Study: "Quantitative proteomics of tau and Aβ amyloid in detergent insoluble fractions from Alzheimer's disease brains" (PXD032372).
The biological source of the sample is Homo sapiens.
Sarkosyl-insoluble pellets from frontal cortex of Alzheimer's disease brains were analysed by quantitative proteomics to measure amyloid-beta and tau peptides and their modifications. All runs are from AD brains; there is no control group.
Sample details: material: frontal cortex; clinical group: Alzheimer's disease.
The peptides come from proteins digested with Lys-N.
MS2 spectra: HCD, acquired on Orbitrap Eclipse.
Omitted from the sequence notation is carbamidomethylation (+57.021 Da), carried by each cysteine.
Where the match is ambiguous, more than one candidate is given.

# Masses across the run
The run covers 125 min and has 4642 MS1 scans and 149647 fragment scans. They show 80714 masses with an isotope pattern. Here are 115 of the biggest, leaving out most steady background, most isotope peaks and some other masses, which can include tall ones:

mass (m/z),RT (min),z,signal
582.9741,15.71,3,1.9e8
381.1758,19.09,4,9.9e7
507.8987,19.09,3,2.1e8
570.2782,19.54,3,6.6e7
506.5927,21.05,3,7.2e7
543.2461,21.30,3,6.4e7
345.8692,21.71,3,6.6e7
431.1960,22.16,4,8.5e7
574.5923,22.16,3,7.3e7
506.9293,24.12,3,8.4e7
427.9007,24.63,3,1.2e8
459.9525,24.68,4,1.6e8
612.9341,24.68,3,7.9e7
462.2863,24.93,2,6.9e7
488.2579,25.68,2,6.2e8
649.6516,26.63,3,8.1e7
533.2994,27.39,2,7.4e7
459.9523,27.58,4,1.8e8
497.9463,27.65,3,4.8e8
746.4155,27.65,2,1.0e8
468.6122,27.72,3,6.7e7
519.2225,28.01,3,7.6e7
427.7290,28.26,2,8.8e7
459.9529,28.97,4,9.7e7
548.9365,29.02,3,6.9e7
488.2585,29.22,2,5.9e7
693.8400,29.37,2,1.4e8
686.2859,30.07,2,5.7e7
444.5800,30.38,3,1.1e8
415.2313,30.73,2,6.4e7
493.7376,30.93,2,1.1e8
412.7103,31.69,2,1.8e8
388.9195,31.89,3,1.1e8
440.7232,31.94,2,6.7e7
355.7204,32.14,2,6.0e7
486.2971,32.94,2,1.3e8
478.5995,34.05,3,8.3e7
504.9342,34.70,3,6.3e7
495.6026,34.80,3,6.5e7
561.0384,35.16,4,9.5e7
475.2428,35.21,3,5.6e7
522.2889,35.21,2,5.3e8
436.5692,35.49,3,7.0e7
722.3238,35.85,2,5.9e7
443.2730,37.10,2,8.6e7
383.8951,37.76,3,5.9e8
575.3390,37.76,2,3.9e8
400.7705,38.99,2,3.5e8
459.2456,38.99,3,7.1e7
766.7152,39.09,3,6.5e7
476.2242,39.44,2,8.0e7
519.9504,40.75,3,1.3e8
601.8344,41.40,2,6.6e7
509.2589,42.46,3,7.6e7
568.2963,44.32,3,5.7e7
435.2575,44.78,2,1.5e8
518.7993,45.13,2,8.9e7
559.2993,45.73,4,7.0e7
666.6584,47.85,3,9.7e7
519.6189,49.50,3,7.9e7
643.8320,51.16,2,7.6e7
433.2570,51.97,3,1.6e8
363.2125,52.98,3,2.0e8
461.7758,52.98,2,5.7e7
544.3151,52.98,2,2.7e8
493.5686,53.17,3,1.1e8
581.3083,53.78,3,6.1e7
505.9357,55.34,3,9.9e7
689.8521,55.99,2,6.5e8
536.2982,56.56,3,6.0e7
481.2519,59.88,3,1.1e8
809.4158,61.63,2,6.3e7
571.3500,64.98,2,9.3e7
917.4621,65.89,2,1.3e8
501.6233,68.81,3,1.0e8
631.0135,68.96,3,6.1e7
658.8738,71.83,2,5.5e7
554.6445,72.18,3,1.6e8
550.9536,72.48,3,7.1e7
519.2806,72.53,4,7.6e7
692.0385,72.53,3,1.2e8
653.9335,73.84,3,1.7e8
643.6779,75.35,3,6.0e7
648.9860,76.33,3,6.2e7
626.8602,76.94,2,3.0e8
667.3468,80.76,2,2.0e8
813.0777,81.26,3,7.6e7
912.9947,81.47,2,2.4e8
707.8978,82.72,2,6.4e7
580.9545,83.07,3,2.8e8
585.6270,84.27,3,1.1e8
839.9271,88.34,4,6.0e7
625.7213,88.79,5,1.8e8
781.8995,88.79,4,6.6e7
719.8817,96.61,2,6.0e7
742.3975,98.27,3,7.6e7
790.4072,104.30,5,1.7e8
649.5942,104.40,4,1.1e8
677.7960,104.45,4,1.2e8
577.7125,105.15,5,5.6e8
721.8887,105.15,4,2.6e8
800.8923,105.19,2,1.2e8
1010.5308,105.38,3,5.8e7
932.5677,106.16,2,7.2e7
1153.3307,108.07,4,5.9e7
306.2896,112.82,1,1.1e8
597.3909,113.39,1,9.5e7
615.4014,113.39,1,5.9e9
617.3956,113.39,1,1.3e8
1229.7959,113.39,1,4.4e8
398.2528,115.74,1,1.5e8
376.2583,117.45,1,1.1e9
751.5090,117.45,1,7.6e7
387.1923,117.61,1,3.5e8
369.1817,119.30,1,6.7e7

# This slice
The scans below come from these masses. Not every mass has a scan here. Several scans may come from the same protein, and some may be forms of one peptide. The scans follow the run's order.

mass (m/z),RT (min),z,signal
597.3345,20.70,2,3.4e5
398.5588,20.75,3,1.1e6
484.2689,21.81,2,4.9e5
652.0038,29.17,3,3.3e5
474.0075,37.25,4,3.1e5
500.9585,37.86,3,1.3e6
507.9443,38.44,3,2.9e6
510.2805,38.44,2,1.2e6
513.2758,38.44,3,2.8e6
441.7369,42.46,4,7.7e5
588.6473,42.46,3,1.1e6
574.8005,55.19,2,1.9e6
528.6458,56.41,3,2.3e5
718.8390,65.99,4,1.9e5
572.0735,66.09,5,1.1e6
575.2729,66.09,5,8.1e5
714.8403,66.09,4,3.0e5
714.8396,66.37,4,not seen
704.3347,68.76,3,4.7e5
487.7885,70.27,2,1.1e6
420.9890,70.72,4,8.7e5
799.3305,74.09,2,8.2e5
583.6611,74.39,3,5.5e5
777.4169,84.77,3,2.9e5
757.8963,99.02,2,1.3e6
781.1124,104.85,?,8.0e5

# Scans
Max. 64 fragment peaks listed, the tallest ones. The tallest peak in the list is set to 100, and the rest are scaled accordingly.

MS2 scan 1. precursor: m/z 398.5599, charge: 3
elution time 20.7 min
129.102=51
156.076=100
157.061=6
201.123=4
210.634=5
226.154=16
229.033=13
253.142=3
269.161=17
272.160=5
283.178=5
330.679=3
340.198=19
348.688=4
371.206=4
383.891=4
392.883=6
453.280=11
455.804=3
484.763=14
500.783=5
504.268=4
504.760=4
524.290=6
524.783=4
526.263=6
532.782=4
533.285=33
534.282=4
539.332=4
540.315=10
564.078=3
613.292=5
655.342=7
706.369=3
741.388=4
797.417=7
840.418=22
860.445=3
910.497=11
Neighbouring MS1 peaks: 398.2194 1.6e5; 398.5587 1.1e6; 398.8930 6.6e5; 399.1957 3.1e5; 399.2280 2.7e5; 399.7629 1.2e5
Sequence: KPKGQN(deam)SLALH, firm, 98%
Peaks accounted for: y1 (156.076), internal-SL (201.123), b2 (226.154), y2 (269.161), internal-SLA (272.160), internal-PKG (283.178), y3 (340.198), parent-NH3 3+ (392.883), y4 (453.280), y9 2+ (484.763), y10-H2O 2+ (524.290), internal-PKGQN(deam) (526.263), y10 2+ (533.285), b5 (539.332), y5 (540.315), internal-PKGQN(deam)S (613.292), y6 (655.342), b7 (741.388), y8 (840.418)

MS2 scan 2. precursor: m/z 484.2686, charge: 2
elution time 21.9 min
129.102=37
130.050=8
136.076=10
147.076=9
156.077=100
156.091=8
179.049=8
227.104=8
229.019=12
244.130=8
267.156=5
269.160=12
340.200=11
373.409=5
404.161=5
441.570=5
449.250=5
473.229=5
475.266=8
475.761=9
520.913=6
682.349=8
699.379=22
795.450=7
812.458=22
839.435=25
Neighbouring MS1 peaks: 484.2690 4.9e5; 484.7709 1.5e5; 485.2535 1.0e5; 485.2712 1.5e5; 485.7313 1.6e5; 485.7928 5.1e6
Compared with scan 1, this peptide measures about 226.14 Da lighter. Shared peaks include scan 1's y1, y2 and y3.
Sequence: KGQNSLALH, firm, 99%
Peaks accounted for: y1 (156.077), y2 (269.160), y3 (340.200), parent-H2O 2+ (475.266), parent-NH3 2+ (475.761), b7-NH3 (682.349), b7 (699.379), b8 (812.458), y8 (839.435)

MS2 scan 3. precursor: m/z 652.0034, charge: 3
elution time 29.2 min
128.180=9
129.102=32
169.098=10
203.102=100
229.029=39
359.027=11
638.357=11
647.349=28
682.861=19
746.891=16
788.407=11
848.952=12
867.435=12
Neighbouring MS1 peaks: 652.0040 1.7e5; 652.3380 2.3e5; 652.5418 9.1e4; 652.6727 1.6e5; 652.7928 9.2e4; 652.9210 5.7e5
Sequence: KELRNQTPAPSAAQTSAPS, tentative, 60%; alternatively something else, tentative, 40%
Peaks accounted for: internal-PA (169.098), y2 (203.102), b12-H2O 2+ (638.357), b12 2+ (647.349), b13 2+ (682.861), b14 2+ (746.891), b15-H2O 2+ (788.407), b17-H2O 2+ (867.435)

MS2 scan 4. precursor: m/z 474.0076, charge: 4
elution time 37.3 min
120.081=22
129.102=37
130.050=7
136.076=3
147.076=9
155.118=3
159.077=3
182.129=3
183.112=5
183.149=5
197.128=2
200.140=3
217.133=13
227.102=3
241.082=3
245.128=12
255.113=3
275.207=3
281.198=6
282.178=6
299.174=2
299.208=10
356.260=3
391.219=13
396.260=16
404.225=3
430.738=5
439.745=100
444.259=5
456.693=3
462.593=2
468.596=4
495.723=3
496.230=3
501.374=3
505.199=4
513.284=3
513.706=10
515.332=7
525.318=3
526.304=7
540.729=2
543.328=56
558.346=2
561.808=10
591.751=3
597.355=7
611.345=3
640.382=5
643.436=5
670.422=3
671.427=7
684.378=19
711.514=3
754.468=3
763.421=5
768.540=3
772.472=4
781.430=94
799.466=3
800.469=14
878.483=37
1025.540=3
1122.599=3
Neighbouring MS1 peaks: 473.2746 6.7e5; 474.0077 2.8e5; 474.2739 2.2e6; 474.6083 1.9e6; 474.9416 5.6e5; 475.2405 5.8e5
Sequence: unknown

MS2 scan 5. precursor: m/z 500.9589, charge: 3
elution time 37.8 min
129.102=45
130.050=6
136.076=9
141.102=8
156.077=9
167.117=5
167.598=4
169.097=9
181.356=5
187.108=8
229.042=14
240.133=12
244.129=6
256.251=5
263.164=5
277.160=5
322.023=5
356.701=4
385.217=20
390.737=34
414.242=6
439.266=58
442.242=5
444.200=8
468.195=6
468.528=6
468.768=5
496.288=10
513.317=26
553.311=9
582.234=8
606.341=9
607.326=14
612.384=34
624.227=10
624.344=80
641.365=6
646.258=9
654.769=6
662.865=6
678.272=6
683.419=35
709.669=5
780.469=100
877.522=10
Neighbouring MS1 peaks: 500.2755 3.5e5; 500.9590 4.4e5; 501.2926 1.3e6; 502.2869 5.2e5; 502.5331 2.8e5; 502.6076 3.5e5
Sequence: KQQPAAPPAVVRAPA, firm, 99%
Peaks accounted for: y2-H2O (169.097), y2 (187.108), b2-NH3 (240.133), b5 2+ (277.160), b3 (385.217), y8 2+ (390.737), y4 (414.242), y9 2+ (439.266), y5-NH3 (496.288), y5 (513.317), b5 (553.311), b6-H2O (606.341), b6-NH3 (607.326), y6 (612.384), b6 (624.344), y7 (683.419), y8 (780.469), y9 (877.522)

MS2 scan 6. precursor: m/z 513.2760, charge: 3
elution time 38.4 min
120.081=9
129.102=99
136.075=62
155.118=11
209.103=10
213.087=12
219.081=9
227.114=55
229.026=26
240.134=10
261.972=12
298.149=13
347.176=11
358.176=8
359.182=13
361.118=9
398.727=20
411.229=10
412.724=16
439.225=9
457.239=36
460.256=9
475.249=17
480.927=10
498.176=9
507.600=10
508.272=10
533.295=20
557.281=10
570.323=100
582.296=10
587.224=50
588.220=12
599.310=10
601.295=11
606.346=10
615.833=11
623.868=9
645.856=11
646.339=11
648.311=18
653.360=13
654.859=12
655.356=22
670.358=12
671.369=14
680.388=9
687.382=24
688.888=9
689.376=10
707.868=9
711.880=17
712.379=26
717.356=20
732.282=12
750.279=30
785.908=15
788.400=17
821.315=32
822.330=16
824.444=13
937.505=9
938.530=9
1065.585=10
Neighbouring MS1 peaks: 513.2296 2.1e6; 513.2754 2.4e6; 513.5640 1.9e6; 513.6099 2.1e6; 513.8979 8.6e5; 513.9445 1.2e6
Sequence: KAM(ox)INLHIQKDNP, firm, 99%
Peaks accounted for: y2-NH3 (213.087), b3 (347.176), b7 2+ (412.724), b4 (460.256), parent-NH3 3+ (507.600), b9 2+ (533.295), b5-NH3 (557.281), y5 (601.295), b11-H2O 2+ (645.856), b11-NH3 2+ (646.339), b11 2+ (654.859), b6-NH3 (670.358), b6 (687.382), b12 2+ (711.880), b12 2+ isotope (712.379), b7 (824.444), b9 (1065.585)
Likely co-fragmented peptide: KAAADLM(ox)AYCEAHA (3+), giving y2 (227.114), y3 (298.149), b5 (457.239), b6 (570.323), y5 (587.224), b7 (717.356), b8 (788.400)

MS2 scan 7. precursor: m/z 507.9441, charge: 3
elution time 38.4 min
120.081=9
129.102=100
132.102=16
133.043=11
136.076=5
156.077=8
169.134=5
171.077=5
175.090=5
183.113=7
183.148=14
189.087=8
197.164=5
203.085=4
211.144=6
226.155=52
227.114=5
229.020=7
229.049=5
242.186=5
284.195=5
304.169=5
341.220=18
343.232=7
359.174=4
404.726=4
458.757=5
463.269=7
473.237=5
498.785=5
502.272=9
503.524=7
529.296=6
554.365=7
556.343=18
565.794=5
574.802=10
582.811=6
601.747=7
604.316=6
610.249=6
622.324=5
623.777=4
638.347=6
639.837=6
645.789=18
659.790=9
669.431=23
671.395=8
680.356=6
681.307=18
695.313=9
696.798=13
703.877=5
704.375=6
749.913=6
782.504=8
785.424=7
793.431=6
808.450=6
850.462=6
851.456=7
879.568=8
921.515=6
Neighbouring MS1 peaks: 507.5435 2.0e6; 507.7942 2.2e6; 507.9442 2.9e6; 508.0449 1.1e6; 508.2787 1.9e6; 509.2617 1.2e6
Sequence: no confident match

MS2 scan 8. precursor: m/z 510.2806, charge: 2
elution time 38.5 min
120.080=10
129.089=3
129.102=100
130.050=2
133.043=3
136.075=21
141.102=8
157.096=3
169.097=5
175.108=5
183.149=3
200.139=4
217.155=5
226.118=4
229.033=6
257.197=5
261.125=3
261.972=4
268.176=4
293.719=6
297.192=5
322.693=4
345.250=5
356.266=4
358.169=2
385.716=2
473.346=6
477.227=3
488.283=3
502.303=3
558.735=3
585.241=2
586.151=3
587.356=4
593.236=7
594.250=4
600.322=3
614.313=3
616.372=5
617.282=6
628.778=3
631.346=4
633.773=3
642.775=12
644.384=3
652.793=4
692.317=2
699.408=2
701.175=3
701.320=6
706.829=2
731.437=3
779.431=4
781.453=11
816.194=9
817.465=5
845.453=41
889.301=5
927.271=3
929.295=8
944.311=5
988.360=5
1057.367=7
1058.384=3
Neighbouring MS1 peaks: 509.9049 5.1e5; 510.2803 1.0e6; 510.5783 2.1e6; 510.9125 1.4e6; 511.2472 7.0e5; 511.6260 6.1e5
Sequence: KVIM(ox)VGSGGVG, good, 90%
Peaks accounted for: y2-H2O (157.096), y2 (175.108), b6 2+ (322.693), y5-H2O (358.169), b8-H2O 2+ (385.716), b4 (488.283), b5 (587.356), b6 (644.384), b9-CH4SO (781.453), b9 (845.453)

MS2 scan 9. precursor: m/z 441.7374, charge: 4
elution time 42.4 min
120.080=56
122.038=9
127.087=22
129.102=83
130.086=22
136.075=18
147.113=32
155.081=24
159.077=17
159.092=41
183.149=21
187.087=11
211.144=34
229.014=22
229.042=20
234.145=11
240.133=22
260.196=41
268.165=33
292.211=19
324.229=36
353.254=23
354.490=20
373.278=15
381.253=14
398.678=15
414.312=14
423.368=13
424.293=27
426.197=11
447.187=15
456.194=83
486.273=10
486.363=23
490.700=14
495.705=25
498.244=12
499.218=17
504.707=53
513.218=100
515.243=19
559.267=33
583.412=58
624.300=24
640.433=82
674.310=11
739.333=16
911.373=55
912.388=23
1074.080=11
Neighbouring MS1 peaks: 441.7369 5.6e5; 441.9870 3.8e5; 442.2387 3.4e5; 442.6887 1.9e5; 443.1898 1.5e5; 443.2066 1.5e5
Sequence: KHNEETGDNVGPLIIK, firm, 99%
Peaks accounted for: internal-GP-CO (127.087), y1-H2O (129.102), y1-NH3 (130.086), y1 (147.113), internal-GP (155.081), internal-TG (159.077), internal-PL-CO (183.149), internal-PL (211.144), y2 (260.196), internal-GPL (268.165), y5 2+ (292.211), internal-PLI (324.229), y3 (373.278), b7 2+ (398.678), b8-H2O 2+ (447.187), b8 2+ (456.194), y4 (486.363), b9-NH3 2+ (504.707), b9 2+ (513.218), y5 (583.412), y6 (640.433), b6 (739.333), b8 (911.373)

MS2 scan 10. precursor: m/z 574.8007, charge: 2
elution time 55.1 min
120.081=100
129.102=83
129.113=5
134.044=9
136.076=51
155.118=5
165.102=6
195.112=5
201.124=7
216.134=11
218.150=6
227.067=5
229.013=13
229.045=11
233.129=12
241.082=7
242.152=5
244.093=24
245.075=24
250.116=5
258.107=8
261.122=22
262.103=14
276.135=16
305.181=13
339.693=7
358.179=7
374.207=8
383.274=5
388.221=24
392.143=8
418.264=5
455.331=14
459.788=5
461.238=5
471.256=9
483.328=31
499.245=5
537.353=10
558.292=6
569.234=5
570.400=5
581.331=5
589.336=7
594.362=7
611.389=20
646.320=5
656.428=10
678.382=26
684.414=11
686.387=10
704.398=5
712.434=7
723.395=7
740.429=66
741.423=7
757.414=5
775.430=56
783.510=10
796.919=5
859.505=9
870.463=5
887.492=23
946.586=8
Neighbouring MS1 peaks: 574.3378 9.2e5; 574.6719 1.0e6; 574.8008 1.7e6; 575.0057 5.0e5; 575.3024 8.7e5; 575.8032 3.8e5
Sequence: KLAGIQEFQD, firm, 99%
Peaks accounted for: imm F (120.081), y1 (134.044), y2-H2O (244.093), y2-NH3 (245.075), y2 (262.103), y3-NH3 (392.143), a5 (455.331), b5 (483.328), b6-NH3 (594.362), b6 (611.389), a7 (712.434), b7 (740.429), a8 (859.505), b8-NH3 (870.463), b8 (887.492)
Likely co-fragmented peptide: KVKITVNYPPYISKA (3+), giving y2 (218.150), y3 (305.181), y4 (418.264), b5 (570.400), y5 (581.331), y6 (678.382), y7 (775.430), b7 (783.510)

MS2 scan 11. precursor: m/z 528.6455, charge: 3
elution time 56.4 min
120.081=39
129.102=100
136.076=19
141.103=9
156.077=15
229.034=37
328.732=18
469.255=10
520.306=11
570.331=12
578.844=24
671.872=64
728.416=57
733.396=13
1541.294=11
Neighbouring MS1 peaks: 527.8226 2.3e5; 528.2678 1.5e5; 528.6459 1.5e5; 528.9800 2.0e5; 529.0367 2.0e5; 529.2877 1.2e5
Sequence: KLADQSGLDVIRIR, good, 90%
Peaks accounted for: y5 2+ (328.732), y10-NH3 2+ (570.331), y10 2+ (578.844), y12 2+ (671.872), y13 2+ (728.416)

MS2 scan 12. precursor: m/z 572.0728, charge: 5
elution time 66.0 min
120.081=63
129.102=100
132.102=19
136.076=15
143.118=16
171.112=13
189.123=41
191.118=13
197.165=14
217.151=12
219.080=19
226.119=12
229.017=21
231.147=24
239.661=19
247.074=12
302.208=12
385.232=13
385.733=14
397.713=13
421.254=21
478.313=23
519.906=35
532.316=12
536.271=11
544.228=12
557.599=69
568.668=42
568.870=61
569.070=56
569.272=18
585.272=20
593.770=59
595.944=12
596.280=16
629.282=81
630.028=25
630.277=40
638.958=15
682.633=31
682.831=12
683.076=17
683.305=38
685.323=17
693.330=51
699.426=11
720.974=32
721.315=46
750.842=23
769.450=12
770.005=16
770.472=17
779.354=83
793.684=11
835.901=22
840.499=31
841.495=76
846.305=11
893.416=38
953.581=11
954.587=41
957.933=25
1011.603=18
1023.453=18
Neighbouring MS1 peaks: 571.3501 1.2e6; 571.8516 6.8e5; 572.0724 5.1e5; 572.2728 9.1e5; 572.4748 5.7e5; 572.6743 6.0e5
Sequence: KIVHAFDMEDLGDKAVYCRCWRS, firm, 99%
Peaks accounted for: imm F (120.081), imm Y (136.076), internal-LG-CO (143.118), internal-LG (171.112), internal-DM-CO (219.080), b4-NH3 2+ (231.147), b4 2+ (239.661), internal-DM (247.074), b7-NH3 2+ (397.713), internal-IVHA (421.254), b4 (478.313), y12 3+ (519.906), b5-NH3 (532.316), b9 2+ (536.271), y7 2+ (544.228), y13 3+ (557.599), parent-NH3 5+ (568.668), parent-NH3 5+ isotope (568.870), parent-NH3 5+ 2nd isotope (569.070), parent-NH3 5+ 3rd isotope (569.272), b10-NH3 2+ (585.272), y14 3+ (595.944), y14 3+ isotope (596.280), y9 2+ (629.282), y15 3+ (638.958), y16 3+ (682.633), y10 2+ (693.330), y17 3+ (720.974), y17 3+ isotope (721.315), y11 2+ (750.842), y18 3+ (770.005), y12 2+ (779.354), y19 3+ (793.684), b15 2+ (835.901), y14 2+ (893.416), y15 2+ (957.933), y16 2+ (1023.453)

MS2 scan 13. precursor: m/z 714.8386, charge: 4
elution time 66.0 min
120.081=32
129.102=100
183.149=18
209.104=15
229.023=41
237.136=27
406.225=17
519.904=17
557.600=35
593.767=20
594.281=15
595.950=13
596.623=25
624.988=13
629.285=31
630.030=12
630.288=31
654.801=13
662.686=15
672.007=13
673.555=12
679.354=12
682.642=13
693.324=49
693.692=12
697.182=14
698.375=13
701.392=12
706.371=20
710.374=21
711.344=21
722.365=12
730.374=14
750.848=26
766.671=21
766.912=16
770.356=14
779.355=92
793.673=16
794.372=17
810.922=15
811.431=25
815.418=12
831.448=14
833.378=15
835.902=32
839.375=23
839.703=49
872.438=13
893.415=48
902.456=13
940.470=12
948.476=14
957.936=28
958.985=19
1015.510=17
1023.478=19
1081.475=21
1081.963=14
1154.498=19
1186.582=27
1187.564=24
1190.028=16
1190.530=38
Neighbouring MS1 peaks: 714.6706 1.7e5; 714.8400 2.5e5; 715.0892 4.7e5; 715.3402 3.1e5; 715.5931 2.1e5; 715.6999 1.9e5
Same neutral mass as scan 12, in a different charge state and at about the same time. The peaks in common include that scan's y12 2+, y12 3+, y13 3+, y14 2+, y14 3+, y15 2+, y16 3+ and y19 3+.
Sequence: KIVHAFDMEDLGDKAVYCRCWRS, firm, 99%
Peaks accounted for: imm F (120.081), b7 2+ (406.225), y12 3+ (519.904), y13 3+ (557.600), y8 2+ (593.767), y14 3+ (595.950), y9 2+ (629.285), y16 3+ (682.642), y10 2+ (693.324), y11 2+ (750.848), y12-H2O 2+ (770.356), y12 2+ (779.355), y19 3+ (793.673), b7 (811.431), b15 2+ (835.902), y20 3+ (839.375), y20 3+ isotope (839.703), y14 2+ (893.415), y15 2+ (957.936), y18 2+ (1154.498), y19 2+ (1190.028), y19 2+ isotope (1190.530)

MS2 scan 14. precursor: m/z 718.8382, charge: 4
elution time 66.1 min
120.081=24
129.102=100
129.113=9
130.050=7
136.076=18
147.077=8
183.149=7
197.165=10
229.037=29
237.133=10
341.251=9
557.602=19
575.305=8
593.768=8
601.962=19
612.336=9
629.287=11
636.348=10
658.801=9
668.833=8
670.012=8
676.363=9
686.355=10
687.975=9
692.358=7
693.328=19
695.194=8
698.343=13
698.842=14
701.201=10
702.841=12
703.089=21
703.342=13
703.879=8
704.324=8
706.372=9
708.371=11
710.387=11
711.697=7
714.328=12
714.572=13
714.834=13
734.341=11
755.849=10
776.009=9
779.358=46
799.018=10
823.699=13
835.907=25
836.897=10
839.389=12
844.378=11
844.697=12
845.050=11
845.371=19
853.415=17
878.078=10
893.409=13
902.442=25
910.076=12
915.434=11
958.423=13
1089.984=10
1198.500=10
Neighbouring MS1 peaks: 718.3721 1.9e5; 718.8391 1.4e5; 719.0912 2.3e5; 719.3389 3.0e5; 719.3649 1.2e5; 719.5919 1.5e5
Compared with scan 12, this peptide measures about 16.00 Da heavier. Recurring here: that scan's y9 2+, y10 2+, y12 2+, y13 3+ and y14 2+. Shifted by that mass, divided by the ion's charge: that scan's y16 3+ to 687.975, y19 3+ to 799.018.
Sequence: KIVHAFDM(ox)EDLGDKAVYCRCWRS, good, 90%
Peaks accounted for: imm F (120.081), imm R (129.113), imm Y (136.076), b3 (341.251), y13 3+ (557.602), y8 2+ (593.768), y9 2+ (629.287), y16 3+ (687.975), y10 2+ (693.328), parent-CH4SO 4+ (702.841), parent-CH4SO 4+ isotope (703.089), parent-CH4SO 4+ 2nd isotope (703.342), parent-H2O 4+ (714.328), parent-NH3 4+ (714.572), y12 2+ (779.358), y19 3+ (799.018), y13 2+ (835.907), y20 3+ (844.697), y14 2+ (893.409), y22 3+ (915.434)

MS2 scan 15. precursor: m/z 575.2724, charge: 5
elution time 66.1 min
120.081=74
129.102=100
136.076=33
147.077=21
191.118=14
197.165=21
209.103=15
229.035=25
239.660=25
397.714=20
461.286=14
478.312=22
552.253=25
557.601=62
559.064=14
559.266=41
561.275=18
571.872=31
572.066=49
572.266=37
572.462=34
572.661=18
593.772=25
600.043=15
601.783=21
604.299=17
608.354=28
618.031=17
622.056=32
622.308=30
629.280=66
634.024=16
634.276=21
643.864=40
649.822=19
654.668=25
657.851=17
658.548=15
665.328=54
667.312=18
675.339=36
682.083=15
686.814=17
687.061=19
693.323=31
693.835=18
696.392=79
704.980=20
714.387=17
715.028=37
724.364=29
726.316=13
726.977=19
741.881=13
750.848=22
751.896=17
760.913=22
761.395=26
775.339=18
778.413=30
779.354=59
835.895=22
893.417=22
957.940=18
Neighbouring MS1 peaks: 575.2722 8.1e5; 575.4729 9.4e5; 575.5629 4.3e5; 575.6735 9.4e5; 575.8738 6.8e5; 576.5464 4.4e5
The same neutral mass as scan 14, at another charge and at about the same time. Shared peaks include that scan's y8 2+, y9 2+, y10 2+, y12 2+, y13 2+, y13 3+ and y14 2+.
Sequence: KIVHAFDM(ox)EDLGDKAVYCRCWRS, firm, 99%
Peaks accounted for: imm F (120.081), imm Y (136.076), b4 2+ (239.660), b7-NH3 2+ (397.714), b4-NH3 (461.286), b4 (478.312), y13 3+ (557.601), parent-NH3 5+ (571.872), y8 2+ (593.772), b10 2+ (601.783), y9 2+ (629.280), y10 2+ (693.323), y17 3+ (726.316), y11 2+ (750.848), y18 3+ (775.339), y12 2+ (779.354), y13 2+ (835.895), y14 2+ (893.417), y15 2+ (957.940)

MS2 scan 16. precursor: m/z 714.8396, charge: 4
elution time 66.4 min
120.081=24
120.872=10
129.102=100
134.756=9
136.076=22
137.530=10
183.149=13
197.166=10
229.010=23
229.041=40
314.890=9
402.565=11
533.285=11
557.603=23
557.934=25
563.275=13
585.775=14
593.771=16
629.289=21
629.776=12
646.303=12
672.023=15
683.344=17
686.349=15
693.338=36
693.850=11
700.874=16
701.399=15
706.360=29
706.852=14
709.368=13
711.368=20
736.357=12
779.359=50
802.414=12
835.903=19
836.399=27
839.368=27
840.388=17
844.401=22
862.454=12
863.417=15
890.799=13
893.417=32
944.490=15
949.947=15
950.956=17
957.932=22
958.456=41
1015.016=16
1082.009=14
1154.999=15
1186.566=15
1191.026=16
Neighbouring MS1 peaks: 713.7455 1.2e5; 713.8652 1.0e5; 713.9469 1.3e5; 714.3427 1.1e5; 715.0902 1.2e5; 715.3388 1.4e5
Same neutral mass as scan 12, in a different charge state and at about the same time. The peaks in common include that scan's b15 2+, y9 2+, y10 2+, y12 2+, y14 2+ and y15 2+.
Sequence: KIVHAFDMEDLGDKAVYCRCWRS, good, 90%
Peaks accounted for: imm F (120.081), imm Y (136.076), b15 3+ (557.603), b15 3+ isotope (557.934), b10 2+ (593.771), y9 2+ (629.289), y20 4+ (629.776), y10 2+ (693.338), b13 2+ (736.357), y12 2+ (779.359), b15 2+ (835.903), b15 2+ isotope (836.399), y20 3+ (839.368), y14 2+ (893.417), y15 2+ (957.932), b17-NH3 2+ (958.456), b10 (1186.566)

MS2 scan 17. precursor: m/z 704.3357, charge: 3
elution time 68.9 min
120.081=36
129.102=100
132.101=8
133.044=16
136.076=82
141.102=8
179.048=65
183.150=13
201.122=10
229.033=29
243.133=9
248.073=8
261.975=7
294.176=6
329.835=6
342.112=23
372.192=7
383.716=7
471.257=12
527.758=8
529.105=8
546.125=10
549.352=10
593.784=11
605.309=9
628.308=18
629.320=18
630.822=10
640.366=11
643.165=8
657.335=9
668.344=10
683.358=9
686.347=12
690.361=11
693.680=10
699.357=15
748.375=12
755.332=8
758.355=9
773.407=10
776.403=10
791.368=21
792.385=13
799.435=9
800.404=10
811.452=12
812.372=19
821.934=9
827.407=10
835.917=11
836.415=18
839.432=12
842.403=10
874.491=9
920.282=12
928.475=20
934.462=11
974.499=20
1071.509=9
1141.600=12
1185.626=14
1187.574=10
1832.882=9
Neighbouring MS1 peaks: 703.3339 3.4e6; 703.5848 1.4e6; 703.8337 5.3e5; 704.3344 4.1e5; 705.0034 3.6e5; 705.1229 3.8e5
Sequence: KIVHAFDMEDLGDKAVYC, firm, 99%
Peaks accounted for: imm F (120.081), imm C(cam) (133.044), imm Y (136.076), y1 (179.048), y2 (342.112), internal-GDKA (372.192), b9-NH3 2+ (527.758), b5 (549.352), b10 2+ (593.784), y6 (755.332), b14 2+ (800.404), b7 (811.452), y7 (812.372), b15-NH3 2+ (827.407), b15 2+ (835.917), b15 2+ isotope (836.415), b9 (1071.509)

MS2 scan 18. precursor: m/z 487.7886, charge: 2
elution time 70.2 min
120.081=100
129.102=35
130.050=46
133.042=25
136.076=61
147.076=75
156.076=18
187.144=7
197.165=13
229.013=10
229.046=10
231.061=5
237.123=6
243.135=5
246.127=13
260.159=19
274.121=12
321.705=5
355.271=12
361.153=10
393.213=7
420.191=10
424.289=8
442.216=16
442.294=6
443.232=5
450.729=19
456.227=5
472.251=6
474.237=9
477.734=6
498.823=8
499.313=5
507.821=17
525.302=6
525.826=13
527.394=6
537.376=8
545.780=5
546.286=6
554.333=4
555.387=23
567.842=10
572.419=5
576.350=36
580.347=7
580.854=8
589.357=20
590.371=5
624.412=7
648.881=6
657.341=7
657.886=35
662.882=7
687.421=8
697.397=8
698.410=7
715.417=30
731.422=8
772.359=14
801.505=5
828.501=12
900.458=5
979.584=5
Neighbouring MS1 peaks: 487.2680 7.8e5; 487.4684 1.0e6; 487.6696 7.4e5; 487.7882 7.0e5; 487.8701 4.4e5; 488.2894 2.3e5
Sequence: KLLSLCLQ, firm, 99%
Peaks accounted for: y1-NH3 (130.050), imm C(cam) (133.042), y1 (147.076), y2-NH3 (243.135), y2 (260.159), b3 (355.271), internal-SLC (361.153), y3 (420.191), b4-H2O (424.289), internal-LSLC (474.237), a5 (527.394), b5-H2O (537.376), b5 (555.387), a6 (687.421), b6 (715.417), b7 (828.501)

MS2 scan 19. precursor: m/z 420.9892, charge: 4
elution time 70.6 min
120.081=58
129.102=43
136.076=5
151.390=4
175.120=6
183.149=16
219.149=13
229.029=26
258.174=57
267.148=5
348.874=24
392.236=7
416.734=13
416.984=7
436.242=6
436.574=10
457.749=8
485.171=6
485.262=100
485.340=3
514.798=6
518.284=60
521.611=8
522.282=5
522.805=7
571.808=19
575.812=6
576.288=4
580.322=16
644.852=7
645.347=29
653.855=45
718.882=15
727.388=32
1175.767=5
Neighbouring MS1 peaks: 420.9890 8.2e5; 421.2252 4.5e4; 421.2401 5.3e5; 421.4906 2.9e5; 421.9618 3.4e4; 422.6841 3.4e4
Sequence: KVFFDLMREIRAR, firm, 99%
Peaks accounted for: imm F (120.081), y1 (175.120), y4 2+ (258.174), y8 3+ (348.874), y6-NH3 2+ (392.236), parent-NH3 4+ (416.734), parent-NH3 4+ isotope (416.984), y10 3+ (436.242), y7-NH3 2+ (457.749), y11 3+ (485.262), y12 3+ (518.284), y8 2+ (522.805), y9-NH3 2+ (571.808), y9 2+ (580.322), y10-H2O 2+ (644.852), y10-NH3 2+ (645.347), y10 2+ (653.855), y11-NH3 2+ (718.882), y11 2+ (727.388)

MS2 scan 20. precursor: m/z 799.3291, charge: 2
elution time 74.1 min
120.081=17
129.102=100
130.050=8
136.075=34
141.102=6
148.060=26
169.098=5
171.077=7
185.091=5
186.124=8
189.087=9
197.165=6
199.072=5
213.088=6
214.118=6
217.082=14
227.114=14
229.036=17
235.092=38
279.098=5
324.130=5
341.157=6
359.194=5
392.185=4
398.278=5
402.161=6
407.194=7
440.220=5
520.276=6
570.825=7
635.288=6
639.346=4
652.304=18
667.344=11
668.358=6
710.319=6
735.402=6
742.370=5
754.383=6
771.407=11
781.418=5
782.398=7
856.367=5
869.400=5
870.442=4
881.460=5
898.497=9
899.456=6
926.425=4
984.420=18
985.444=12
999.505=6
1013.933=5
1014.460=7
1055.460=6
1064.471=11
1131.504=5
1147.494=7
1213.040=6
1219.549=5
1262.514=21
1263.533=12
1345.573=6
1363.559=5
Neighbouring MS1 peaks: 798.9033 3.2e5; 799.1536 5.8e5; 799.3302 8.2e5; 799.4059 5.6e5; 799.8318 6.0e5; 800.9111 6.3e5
Sequence: KYDLFSDDYDTSE, firm, 99%
Peaks accounted for: imm F (120.081), y1-H2O (130.050), imm Y (136.075), y1 (148.060), y2-H2O (217.082), y2 (235.092), b3 (407.194), b4 (520.276), a5 (639.346), b5 (667.344), b6 (754.383), b7 (869.400), b8 (984.420), b9 (1147.494), b10 (1262.514), b11-H2O (1345.573), b11 (1363.559)

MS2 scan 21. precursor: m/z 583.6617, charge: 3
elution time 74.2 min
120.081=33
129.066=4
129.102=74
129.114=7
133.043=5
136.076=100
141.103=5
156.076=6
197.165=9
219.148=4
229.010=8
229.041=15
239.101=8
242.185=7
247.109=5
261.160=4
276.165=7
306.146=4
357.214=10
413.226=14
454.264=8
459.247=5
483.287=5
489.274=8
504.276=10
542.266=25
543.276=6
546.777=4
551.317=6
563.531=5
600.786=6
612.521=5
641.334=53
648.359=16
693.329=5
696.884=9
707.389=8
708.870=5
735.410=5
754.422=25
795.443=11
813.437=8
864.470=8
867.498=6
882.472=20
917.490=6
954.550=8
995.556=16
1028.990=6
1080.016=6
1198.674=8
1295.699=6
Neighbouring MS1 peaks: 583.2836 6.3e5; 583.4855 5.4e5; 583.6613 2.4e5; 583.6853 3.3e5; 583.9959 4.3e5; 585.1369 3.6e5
Sequence: KLDPPPFSLIVETRH, firm, 99%
Peaks accounted for: imm F (120.081), imm R (129.114), y1 (156.076), b2 (242.185), b5 2+ (276.165), b3 (357.214), y3 (413.226), b4 (454.264), b9-H2O 2+ (489.274), y4 (542.266), b5 (551.317), y5 (641.334), b6 (648.359), y12 2+ (696.884), y6 (754.422), b7 (795.443), b8-H2O (864.470), y7 (867.498), b8 (882.472), y8 (954.550), b9 (995.556), y10 (1198.674), y11 (1295.699)

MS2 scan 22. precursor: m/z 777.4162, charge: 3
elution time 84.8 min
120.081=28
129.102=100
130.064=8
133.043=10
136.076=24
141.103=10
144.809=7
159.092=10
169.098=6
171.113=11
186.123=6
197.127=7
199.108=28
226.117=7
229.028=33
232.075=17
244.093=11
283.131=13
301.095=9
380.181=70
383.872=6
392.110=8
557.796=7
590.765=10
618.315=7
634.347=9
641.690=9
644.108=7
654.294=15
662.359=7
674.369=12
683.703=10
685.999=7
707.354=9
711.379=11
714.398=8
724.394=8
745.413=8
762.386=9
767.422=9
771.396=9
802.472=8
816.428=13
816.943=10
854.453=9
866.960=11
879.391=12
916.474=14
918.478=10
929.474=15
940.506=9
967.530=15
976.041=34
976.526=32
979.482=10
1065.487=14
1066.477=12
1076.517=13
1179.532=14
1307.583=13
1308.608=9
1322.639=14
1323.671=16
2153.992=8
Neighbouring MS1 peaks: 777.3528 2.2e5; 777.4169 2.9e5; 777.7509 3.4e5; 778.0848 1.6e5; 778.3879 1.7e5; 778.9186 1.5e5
Sequence: KNAGQVFRGFLEGKVTFAPTY, good, 90%
Peaks accounted for: imm F (120.081), imm Y (136.076), b2-NH3 (226.117), y2 (283.131), y3 (380.181), b12 2+ (674.369), b7 (745.413), y15 2+ (866.960), y16 2+ (916.474), b17 2+ (940.506), b18-NH3 2+ (967.530), b18 2+ (976.041)

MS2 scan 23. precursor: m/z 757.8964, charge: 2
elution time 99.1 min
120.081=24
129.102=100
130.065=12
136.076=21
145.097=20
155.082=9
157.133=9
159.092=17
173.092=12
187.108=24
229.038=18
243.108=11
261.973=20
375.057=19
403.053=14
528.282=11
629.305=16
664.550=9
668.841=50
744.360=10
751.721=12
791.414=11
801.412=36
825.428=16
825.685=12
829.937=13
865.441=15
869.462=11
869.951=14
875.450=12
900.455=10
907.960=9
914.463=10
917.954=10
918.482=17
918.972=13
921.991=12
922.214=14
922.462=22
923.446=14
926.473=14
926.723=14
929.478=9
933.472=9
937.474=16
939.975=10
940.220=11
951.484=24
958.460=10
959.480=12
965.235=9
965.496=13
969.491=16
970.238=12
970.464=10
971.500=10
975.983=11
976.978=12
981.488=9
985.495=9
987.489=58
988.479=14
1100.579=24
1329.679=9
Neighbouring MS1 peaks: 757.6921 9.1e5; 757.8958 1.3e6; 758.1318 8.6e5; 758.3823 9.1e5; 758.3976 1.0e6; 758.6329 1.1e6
Sequence: KNQTLTDWLLDAP, good, 90%
Peaks accounted for: imm W (159.092), y2 (187.108), b7 (801.412), b8-H2O (969.491), b8-NH3 (970.464), b8 (987.489), b9 (1100.579)

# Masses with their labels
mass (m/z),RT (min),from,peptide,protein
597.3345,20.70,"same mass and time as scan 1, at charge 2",KPKGQN(deam)SLALH,RALA
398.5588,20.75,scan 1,KPKGQN(deam)SLALH,RALA
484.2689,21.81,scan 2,KGQNSLALH,RALA
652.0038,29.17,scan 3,KELRNQTPAPSAAQTSAPS (uncertain),"DIP2B, if the peptide is right"
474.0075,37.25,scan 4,unassigned,-
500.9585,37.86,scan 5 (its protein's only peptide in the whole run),KQQPAAPPAVVRAPA,MOBP (rests on one peptide)
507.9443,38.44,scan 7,unassigned,-
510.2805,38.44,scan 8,KVIM(ox)VGSGGVG,RALA (or a close relative)
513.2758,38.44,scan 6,KAM(ox)INLHIQKDNP,CISD1
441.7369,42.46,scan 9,KHNEETGDNVGPLIIK,CISD1
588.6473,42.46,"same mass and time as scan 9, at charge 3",KHNEETGDNVGPLIIK,CISD1
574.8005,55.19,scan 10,KLAGIQEFQD,SYNJ1
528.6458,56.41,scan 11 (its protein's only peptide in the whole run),KLADQSGLDVIRIR,MRPL43 (rests on one peptide)
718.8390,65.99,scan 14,KIVHAFDM(ox)EDLGDKAVYCRCWRS,CISD1
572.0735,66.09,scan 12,KIVHAFDMEDLGDKAVYCRCWRS,CISD1
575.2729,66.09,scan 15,KIVHAFDM(ox)EDLGDKAVYCRCWRS,CISD1
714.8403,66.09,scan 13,KIVHAFDMEDLGDKAVYCRCWRS,CISD1
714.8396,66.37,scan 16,KIVHAFDMEDLGDKAVYCRCWRS,CISD1
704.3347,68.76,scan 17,KIVHAFDMEDLGDKAVYC,CISD1
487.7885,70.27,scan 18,KLLSLCLQ,STK39
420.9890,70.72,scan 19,KVFFDLMREIRAR,RALA
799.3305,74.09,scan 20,KYDLFSDDYDTSE,SYNJ1
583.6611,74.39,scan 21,KLDPPPFSLIVETRH,SYNJ1
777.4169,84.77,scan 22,KNAGQVFRGFLEGKVTFAPTY,SYNJ1
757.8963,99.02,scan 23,KNQTLTDWLLDAP,SYNJ1
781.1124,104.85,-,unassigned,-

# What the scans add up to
- Scans 1, 2, 8 and 19: 4 peptides of Ras-related protein Ral-A (RALA, P11233). These scans cover residues 5-26 and 166-178 of its 206 residues. 1 of the peptides could also come from a close relative.
- Scans 6, 9, 12, 13, 14, 15, 16 and 17: 4 peptides of CDGSH iron-sulfur domain-containing protein 1 (CISD1, Q9NZ45). These scans cover residues 42-77 and 89-104 of its 108 residues.
- Scans 10, 20, 21, 22 and 23: 5 peptides of Synaptojanin-1 (SYNJ1, O43426). These scans cover residues 12-26, 554-576 and 764-797 of its 1573 residues.